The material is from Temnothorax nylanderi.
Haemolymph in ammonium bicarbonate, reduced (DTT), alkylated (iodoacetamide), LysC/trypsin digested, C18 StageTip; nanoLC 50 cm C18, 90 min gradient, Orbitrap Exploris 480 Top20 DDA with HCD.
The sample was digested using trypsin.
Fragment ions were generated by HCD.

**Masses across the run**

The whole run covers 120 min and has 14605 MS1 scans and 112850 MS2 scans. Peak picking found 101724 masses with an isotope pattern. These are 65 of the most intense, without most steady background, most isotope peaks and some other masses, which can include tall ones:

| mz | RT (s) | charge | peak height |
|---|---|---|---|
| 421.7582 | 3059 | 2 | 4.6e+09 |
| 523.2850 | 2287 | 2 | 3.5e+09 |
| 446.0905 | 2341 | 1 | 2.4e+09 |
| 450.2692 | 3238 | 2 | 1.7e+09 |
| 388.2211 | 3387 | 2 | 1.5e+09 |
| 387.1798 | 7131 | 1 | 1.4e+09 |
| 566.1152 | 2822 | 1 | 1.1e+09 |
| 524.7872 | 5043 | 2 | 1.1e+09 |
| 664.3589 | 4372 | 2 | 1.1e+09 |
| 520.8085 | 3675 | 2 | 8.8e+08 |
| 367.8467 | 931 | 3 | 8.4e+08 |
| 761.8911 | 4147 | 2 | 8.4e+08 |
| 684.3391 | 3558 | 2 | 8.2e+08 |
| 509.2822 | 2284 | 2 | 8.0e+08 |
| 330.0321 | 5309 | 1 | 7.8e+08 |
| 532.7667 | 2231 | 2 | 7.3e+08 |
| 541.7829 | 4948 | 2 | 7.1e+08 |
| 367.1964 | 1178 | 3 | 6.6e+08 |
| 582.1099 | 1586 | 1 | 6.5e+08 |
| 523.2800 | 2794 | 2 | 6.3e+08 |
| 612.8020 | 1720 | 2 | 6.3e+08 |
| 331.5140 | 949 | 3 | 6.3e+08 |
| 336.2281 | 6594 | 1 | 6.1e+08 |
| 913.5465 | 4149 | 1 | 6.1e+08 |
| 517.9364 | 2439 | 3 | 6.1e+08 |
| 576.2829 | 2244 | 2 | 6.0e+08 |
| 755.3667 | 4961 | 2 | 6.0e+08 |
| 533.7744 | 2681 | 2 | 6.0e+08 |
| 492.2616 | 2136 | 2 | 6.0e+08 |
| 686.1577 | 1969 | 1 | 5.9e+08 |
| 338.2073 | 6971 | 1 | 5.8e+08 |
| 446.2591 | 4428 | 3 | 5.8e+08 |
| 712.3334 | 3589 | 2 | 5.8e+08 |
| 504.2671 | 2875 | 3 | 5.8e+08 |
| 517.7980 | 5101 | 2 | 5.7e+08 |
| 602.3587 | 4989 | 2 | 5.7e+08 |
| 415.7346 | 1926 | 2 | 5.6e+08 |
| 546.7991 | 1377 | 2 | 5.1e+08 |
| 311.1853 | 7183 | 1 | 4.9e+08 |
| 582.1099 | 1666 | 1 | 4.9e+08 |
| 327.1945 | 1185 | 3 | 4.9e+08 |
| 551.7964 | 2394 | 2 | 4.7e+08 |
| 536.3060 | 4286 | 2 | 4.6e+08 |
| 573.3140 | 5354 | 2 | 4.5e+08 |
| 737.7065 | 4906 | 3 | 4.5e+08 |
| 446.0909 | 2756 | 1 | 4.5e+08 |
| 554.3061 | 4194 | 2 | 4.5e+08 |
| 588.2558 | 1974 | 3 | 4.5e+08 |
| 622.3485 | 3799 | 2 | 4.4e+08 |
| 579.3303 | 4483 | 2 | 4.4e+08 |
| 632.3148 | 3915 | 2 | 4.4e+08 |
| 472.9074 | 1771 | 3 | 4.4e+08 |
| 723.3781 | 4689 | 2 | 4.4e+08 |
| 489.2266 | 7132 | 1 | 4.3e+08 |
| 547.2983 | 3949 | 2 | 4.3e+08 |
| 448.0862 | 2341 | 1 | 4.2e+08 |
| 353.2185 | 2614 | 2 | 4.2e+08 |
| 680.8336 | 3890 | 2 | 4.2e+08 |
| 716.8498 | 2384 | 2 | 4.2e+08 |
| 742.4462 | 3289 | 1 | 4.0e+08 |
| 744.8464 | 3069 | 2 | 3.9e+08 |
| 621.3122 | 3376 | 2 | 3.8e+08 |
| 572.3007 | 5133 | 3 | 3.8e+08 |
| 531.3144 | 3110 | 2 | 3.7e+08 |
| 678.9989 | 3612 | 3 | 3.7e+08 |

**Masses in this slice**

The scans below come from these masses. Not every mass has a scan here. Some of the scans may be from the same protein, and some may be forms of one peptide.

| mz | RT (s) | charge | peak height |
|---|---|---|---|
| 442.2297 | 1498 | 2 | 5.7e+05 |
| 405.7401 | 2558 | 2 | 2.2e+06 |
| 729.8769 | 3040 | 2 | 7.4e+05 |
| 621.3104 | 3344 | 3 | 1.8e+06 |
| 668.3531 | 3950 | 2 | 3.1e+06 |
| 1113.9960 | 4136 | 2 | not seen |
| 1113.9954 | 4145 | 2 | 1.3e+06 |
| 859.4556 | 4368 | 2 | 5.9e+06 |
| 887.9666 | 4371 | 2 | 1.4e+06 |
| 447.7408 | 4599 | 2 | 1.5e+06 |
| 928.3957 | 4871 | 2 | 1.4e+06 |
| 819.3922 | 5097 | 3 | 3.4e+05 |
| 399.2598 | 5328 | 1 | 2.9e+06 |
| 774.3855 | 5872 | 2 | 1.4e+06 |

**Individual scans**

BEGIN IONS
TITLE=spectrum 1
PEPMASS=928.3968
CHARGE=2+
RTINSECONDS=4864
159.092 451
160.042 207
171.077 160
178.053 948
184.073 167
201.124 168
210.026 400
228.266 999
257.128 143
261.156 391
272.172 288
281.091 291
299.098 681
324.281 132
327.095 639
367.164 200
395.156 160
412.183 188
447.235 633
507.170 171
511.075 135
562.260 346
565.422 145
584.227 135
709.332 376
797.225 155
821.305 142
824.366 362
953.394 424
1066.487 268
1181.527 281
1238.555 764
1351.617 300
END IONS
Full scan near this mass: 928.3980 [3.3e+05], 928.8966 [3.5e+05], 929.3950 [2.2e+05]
Ions assigned: no ion series assigned
Likeliest peptide: no peptide assigned

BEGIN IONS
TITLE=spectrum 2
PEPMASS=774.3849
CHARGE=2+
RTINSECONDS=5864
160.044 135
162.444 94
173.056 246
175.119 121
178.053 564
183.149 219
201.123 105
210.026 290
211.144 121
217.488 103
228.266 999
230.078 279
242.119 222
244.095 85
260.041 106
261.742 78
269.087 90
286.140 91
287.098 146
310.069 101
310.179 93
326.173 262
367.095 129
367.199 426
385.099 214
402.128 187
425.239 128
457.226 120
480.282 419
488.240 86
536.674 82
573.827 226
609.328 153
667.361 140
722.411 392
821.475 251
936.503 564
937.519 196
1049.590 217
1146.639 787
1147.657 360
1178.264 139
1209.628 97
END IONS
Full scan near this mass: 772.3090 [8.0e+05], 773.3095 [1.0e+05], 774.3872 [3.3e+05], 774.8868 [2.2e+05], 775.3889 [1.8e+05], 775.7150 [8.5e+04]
Ions assigned:
b2	173.056
internal PI-CO	183.149
internal PI	211.144
internal DN	230.078
b3-H2O	269.087
b3	287.098
y2	310.179
internal DPI	326.173
y3	367.199
b4-NH3	385.099
b4	402.128
internal PIDV	425.239
y4	480.282
y10++	573.827
y5	609.328
y6	722.411
y7	821.475
y8	936.503
y9	1049.590
y10	1146.639
Likeliest peptide: GDNDPIDVLEIGYK (confidence 99%)

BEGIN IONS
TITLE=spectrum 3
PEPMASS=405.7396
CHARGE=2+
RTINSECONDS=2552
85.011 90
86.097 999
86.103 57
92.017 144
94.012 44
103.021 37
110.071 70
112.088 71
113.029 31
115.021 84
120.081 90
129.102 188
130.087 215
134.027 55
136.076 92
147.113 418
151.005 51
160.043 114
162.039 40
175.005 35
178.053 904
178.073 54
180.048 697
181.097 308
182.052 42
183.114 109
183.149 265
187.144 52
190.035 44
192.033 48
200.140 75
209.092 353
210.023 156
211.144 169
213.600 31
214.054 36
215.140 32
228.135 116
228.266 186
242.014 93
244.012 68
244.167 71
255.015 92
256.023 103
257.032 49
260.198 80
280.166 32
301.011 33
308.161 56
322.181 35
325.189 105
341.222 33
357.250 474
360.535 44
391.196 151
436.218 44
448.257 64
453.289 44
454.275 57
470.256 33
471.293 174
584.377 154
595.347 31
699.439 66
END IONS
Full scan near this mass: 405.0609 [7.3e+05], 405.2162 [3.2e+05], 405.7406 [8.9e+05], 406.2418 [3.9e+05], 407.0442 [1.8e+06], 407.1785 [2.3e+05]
Ions assigned:
imm(L/I)	86.097
y1-H2O	129.102
y1-NH3	130.087
y1	147.113
b2-H2O	209.092
y2	260.198
internal PLN	325.189
y6++	341.222
y3	357.250
b4-H2O	436.218
y4	471.293
y5	584.377
Likeliest peptide: EPLNPIK (confidence 99%)

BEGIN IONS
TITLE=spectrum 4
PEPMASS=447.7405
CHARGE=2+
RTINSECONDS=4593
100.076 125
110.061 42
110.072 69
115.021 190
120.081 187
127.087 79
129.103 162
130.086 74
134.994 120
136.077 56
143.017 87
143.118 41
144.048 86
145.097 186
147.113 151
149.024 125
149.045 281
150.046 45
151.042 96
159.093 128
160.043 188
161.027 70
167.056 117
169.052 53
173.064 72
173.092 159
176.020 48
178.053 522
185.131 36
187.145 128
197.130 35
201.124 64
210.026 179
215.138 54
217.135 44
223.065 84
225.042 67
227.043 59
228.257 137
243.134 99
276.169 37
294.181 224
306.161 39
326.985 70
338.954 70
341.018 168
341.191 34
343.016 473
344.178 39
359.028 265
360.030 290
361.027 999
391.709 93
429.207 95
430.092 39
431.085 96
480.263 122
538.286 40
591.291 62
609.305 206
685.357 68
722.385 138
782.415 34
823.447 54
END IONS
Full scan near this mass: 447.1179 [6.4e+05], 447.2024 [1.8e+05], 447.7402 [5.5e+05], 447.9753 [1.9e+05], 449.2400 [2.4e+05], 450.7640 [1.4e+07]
Ions assigned:
imm(F)	120.081
y1-H2O	129.103
y1-NH3	130.086
a2	145.097
y1	147.113
imm(W)	159.093
b2	173.092
y2-H2O	276.169
y2	294.181
y3	480.263
y4-H2O	591.291
y4	609.305
y5	722.385
y6	823.447
Likeliest peptide: ATIEWFK (confidence 99%)

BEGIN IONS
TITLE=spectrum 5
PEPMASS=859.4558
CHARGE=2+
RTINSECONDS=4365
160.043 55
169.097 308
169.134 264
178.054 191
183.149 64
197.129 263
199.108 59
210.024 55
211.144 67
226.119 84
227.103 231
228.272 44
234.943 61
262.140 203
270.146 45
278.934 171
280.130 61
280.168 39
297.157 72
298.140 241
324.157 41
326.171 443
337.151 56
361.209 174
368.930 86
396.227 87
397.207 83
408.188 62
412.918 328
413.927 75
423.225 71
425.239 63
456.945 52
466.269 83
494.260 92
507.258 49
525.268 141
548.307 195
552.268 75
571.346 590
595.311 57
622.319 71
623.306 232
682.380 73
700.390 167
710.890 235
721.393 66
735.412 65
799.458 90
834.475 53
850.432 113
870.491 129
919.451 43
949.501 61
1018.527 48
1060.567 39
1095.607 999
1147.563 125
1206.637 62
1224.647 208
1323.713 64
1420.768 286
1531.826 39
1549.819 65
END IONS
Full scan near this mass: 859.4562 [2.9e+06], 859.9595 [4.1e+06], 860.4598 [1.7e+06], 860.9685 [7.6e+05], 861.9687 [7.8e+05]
Ions assigned:
b2	169.097
internal PV-CO	169.134
internal PI-CO	183.149
internal PV	197.129
internal PE-CO	199.108
internal PI	211.144
internal PQ	226.119
internal PE	227.103
y2	262.140
a3	270.146
b3-H2O	280.130
internal PQA	297.157
b3	298.140
internal PEP	324.157
internal EPV	326.171
y3	361.209
internal PQAV	396.227
internal AVEP	397.207
internal PEPV	423.225
internal PIVD	425.239
a5	466.269
b5	494.260
internal PQAVE	525.268
y10++	548.307
internal PEPVE	552.268
y5	571.346
a6	595.311
internal PVEPQA	622.319
b6	623.306
y6-H2O	682.380
y6	700.390
y13++	710.890
y7	799.458
y8	870.491
b9	919.451
b10	1018.527
y10	1095.607
b11	1147.563
y11-H2O	1206.637
y11	1224.647
y12	1323.713
y13	1420.768
y14	1549.819
Likeliest peptide: APEPVEPQAVEPIVDK (confidence 99%)

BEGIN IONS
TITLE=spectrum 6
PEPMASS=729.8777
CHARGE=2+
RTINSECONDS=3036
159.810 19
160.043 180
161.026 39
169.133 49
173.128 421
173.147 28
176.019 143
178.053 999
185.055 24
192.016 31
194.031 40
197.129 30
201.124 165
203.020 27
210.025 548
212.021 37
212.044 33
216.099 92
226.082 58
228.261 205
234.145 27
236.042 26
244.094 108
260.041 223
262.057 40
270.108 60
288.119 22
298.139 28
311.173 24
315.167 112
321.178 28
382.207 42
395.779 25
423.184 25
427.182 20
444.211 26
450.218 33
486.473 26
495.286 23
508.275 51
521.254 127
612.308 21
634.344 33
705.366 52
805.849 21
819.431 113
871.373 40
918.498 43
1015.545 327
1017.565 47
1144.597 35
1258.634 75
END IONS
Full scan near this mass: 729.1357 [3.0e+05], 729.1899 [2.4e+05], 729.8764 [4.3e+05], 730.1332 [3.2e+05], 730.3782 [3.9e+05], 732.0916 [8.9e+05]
Ions assigned:
a2	173.128
b2	201.124
y2	234.145
internal AES-H2O	270.108
internal AES	288.119
b3-NH3	298.139
internal PVN	311.173
b3	315.167
y3	321.178
internal PVNA	382.207
b4-NH3	427.182
b4	444.211
y4	450.218
y10++	508.275
y5	521.254
y6	634.344
y8	819.431
y9	918.498
y10	1015.545
y11	1144.597
y12	1258.634
Likeliest peptide: TVNEPVNAIAESSK (confidence 99%)

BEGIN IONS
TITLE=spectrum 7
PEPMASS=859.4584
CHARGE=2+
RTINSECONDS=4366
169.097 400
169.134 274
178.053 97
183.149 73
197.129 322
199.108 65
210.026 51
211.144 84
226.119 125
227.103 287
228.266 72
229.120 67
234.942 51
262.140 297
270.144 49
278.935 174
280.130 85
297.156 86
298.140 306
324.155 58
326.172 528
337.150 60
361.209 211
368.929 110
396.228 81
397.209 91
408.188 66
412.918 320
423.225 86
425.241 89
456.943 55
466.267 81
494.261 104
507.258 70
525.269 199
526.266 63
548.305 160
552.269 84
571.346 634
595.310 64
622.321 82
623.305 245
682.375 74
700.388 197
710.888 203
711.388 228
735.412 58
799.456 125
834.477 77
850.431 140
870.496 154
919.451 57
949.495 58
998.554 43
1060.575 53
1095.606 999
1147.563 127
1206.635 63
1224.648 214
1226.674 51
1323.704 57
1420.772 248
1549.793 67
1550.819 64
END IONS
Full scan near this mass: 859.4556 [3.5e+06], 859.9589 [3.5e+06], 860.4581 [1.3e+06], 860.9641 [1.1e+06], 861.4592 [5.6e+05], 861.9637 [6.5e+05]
Same precursor as scan 5 and at about the same time. Recurring here: that scan's y6, y7, y8, y10, y10++, y11, y13 and y13++.
Ions assigned:
b2	169.097
internal PV-CO	169.134
internal PI-CO	183.149
internal PV	197.129
internal PE-CO	199.108
internal PI	211.144
internal PQ	226.119
internal PE	227.103
internal VE	229.120
y2	262.140
a3	270.144
b3-H2O	280.130
internal PQA	297.156
b3	298.140
internal PEP	324.155
internal EPV	326.172
y3	361.209
internal PQAV	396.228
internal AVEP	397.209
internal PEPV	423.225
internal PIVD	425.241
a5	466.267
b5	494.261
internal PQAVE	525.269
y10++	548.305
internal PEPVE	552.269
y5	571.346
a6	595.310
internal PVEPQA	622.321
b6	623.305
y6-H2O	682.375
y6	700.388
y13++	710.888
y13++ isotope	711.388
y7	799.456
y8	870.496
b9	919.451
y9	998.554
y10	1095.606
b11	1147.563
y11-H2O	1206.635
y11	1224.648
y13	1420.772
Likeliest peptide: APEPVEPQAVEPIVDK (confidence 99%)

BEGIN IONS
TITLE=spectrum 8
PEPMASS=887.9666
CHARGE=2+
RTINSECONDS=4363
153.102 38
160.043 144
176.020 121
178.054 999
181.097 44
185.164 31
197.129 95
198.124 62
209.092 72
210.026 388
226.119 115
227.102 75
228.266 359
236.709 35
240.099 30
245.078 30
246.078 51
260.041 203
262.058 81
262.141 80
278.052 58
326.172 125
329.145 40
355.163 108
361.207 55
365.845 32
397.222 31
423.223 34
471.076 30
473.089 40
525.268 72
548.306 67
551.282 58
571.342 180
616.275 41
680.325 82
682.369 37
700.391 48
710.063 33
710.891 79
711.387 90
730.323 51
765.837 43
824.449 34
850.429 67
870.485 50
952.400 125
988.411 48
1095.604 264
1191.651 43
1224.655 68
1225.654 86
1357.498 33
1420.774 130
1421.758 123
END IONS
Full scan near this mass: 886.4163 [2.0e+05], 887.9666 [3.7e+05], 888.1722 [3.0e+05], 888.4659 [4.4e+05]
Relative to scan 7, this peptide measures about 57.02 Da heavier. Recurring here: that scan's y5, y6, y8, y10, y10++, y11, y13 and y13++. Moved by the same mass: that scan's b2 to 226.119, b3 to 355.163, b5 to 551.282, b6 to 680.325.
Ions assigned:
a2	198.124
b2	226.119
y2	262.141
internal EPV	326.172
b3	355.163
y3	361.207
internal PEPV	423.223
internal PQAVE	525.268
y10++	548.306
b5	551.282
y5	571.342
b6	680.325
y6-H2O	682.369
y6	700.391
y13++	710.891
y13++ isotope	711.387
y8	870.485
y10	1095.604
y11	1224.655
y11 isotope	1225.654
y13	1420.774
Likeliest peptide: [+57.0215]-APEPVEPQAVEPIVDK (confidence 70%)

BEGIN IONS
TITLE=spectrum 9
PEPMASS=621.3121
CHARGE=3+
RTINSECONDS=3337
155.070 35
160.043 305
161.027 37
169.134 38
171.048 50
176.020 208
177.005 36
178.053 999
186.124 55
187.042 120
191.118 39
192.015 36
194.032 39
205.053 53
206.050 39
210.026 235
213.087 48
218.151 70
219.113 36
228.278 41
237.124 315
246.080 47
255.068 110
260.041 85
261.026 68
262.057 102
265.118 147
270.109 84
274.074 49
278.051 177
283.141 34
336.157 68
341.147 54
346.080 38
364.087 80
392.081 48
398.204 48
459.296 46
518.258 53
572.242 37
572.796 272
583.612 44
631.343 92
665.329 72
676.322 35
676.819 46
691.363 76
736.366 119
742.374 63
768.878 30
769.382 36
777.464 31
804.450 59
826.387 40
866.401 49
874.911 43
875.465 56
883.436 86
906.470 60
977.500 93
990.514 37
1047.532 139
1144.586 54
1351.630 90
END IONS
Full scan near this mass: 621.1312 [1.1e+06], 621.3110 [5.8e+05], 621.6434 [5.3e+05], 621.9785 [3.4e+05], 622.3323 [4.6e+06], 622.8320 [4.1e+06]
Ions assigned:
y2	218.151
y5	518.258
y16+++	583.612
y6	665.329
y12++	676.322
y12++ isotope	676.819
y7	736.366
y14++	768.878
y14++ isotope	769.382
y15++	826.387
y8-NH3	866.401
y16++	874.911
y8	883.436
y12	1351.630
Likeliest peptide: IPDGKPENQFAFNGEAK (confidence 90%)
Another precursor seems to contribute: TYAFQGDAQLK [z=2] - b2 265.118, b3 336.157, y4 459.296, y6 631.343, y8 906.470

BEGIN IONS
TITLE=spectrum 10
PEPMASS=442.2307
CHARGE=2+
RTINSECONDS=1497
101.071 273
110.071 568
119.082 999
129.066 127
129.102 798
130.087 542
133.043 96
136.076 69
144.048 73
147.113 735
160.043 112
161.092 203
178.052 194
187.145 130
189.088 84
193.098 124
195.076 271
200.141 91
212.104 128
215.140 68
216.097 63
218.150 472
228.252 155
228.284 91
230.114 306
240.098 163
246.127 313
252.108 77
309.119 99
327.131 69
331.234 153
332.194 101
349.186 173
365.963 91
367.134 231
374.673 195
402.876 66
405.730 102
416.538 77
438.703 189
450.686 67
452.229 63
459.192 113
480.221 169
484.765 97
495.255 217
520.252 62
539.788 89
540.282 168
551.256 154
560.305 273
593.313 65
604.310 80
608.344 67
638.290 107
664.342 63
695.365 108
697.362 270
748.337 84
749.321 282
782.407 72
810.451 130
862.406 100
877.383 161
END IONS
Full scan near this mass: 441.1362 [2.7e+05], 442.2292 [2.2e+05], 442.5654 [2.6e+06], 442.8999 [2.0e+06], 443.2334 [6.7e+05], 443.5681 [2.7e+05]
Ions assigned:
y1-H2O	129.102
y1-NH3	130.087
imm(Y)	136.076
y1	147.113
a2	161.092
b2	189.088
y2-H2O	200.141
y2	218.150
y4	332.194
y5	495.255
y6	608.344
y7	695.365
y8	782.407
Likeliest peptide: TSSIYGGAK (confidence 99%)

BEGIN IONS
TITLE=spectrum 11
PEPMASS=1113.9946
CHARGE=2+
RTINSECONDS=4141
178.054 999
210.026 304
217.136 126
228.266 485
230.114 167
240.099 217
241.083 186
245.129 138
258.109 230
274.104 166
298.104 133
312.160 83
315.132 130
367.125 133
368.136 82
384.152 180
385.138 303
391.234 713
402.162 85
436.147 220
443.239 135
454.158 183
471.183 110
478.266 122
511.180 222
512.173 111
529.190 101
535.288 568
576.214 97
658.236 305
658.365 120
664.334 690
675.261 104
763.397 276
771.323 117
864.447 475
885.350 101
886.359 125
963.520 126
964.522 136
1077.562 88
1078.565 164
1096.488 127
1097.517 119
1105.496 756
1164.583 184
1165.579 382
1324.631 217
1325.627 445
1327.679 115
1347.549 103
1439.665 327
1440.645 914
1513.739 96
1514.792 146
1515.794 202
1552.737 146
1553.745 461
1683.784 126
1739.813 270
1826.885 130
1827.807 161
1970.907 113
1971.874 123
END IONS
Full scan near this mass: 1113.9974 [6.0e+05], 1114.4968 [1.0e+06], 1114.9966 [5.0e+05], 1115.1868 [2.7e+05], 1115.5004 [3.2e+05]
Ions assigned:
internal PF-CO	217.136
a2	230.114
b2-H2O	240.099
b2-NH3	241.083
internal PF	245.129
b2	258.109
internal EGS	274.104
b3-NH3	298.104
b3	315.132
b4-H2O	384.152
b4-NH3	385.138
y3	391.234
b4	402.162
b5-H2O	471.183
y4	478.266
b6-NH3	529.190
y5	535.288
b7-NH3	658.236
y6	664.334
b7	675.261
y7	763.397
b8-NH3	771.323
y8	864.447
b9-H2O	885.350
b9-NH3	886.359
y9	963.520
y9 isotope	964.522
y10	1077.562
precursor-NH3++	1105.496
y11	1164.583
y12	1324.631
y13	1439.665
y14	1552.737
Likeliest peptide: QEGSSGEIDC[+57.0215]SNVTVEGSPFK (confidence 99%)

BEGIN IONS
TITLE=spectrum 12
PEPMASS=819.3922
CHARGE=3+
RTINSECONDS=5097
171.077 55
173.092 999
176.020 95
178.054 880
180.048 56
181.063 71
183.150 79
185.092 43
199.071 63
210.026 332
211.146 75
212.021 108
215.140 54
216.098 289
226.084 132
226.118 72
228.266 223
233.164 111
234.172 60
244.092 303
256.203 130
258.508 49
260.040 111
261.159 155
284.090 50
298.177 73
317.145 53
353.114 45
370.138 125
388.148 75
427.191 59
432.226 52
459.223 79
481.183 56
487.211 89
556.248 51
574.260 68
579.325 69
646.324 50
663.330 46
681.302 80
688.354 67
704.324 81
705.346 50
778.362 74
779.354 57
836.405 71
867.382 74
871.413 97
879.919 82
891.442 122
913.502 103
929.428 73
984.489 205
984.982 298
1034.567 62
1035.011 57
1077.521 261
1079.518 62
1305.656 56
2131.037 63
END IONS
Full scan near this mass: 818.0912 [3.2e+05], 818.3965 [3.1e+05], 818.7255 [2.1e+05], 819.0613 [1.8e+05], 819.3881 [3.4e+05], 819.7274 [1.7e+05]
Ions assigned:
a2	216.098
b2-H2O	226.084
b2	244.092
y2	261.159
internal PIS	298.177
y5++	317.145
b4-H2O	370.138
b4	388.148
a5	459.223
b5	487.211
internal PISPMH	663.330
y6	704.324
y13-H2O++	778.362
y7	867.382
y17++	984.489
y17++ isotope	984.982
y9	1077.521
y11	1305.656
Likeliest peptide: NESGVPISPMHDIPLYANEENK as its M+2 isotope (confidence 90%)

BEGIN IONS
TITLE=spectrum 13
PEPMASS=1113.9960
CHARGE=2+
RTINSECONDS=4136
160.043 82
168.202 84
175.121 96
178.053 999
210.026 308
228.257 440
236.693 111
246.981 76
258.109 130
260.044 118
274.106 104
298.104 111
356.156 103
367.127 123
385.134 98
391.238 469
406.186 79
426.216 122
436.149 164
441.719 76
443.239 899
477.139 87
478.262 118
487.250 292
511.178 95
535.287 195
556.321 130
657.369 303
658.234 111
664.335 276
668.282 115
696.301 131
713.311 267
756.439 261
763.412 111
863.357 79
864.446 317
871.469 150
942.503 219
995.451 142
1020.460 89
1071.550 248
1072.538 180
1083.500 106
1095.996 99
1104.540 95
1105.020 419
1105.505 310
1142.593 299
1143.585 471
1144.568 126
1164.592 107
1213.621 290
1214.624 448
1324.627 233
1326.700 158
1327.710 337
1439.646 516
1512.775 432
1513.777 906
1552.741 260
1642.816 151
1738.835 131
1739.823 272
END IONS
The same precursor as scan 11 and at about the same time. Shared peaks include that scan's y5, y6, y7, y8, y11, y12, y13 and y14.
Ions assigned:
b2	258.109
internal EGS	274.106
b3-NH3	298.104
b4-NH3	385.134
y3	391.238
internal DC[+57.0215]SN	477.139
y4	478.262
y5	535.287
b7-NH3	658.234
y6	664.335
y7	763.412
y8	864.446
y11	1164.592
y12	1324.627
y13	1439.646
y14	1552.741
Likeliest peptide: QEGSSGEIDC[+57.0215]SNVTVEGSPFK (confidence 99%)

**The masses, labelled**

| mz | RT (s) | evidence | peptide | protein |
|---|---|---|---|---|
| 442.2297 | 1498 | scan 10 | TSSIYGGAK | Eukaryotic translation initiation factor 4H (A0A4S2L3Y4) |
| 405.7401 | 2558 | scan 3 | EPLNPIK | Inorganic pyrophosphatase (A0A6J1QFF5) |
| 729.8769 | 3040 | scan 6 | TVNEPVNAIAESSK | Eukaryotic translation initiation factor 4H (A0A4S2L3Y4) |
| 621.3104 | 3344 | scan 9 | IPDGKPENQFAFNGEAK | Inorganic pyrophosphatase (A0A6J1QFF5) |
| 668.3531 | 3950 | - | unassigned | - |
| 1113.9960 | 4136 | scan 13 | QEGSSGEIDC[+57.0215]SNVTVEGSPFK | Inorganic pyrophosphatase (A0A6J1QFF5) |
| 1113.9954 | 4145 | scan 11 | QEGSSGEIDC[+57.0215]SNVTVEGSPFK | Inorganic pyrophosphatase (A0A6J1QFF5) |
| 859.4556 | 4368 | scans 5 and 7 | APEPVEPQAVEPIVDK | Inorganic pyrophosphatase (A0A6J1QFF5) |
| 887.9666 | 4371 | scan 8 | [+57.0215]-APEPVEPQAVEPIVDK (uncertain) | Inorganic pyrophosphatase (A0A6J1QFF5), if the peptide is right |
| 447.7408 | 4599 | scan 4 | ATIEWFK | Inorganic pyrophosphatase (A0A6J1QFF5) |
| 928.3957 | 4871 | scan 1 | unassigned | - |
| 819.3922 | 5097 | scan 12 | NESGVPISPMHDIPLYANEENK as its M+2 isotope | Inorganic pyrophosphatase (A0A6J1QFF5) |
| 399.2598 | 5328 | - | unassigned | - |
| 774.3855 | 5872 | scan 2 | GDNDPIDVLEIGYK | Inorganic pyrophosphatase (A0A6J1QFF5) |

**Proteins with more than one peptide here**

- Scans 2, 3, 4, 5, 7, 9, 11, 12 and 13: 7 peptides of Inorganic pyrophosphatase (LOC112460564, A0A6J1QFF5, Temnothorax curvispinosus). These scans cover residues 65-86, 108-114, 159-172, 229-235, 239-255, 277-297 and 310-325 of its 333 residues. Scan 8 may belong here too.
- Scans 6 and 10: 2 peptides of Eukaryotic translation initiation factor 4H (DBV15_03215, A0A4S2L3Y4, Temnothorax longispinosus). These scans cover residues 232-254 of its 636 residues.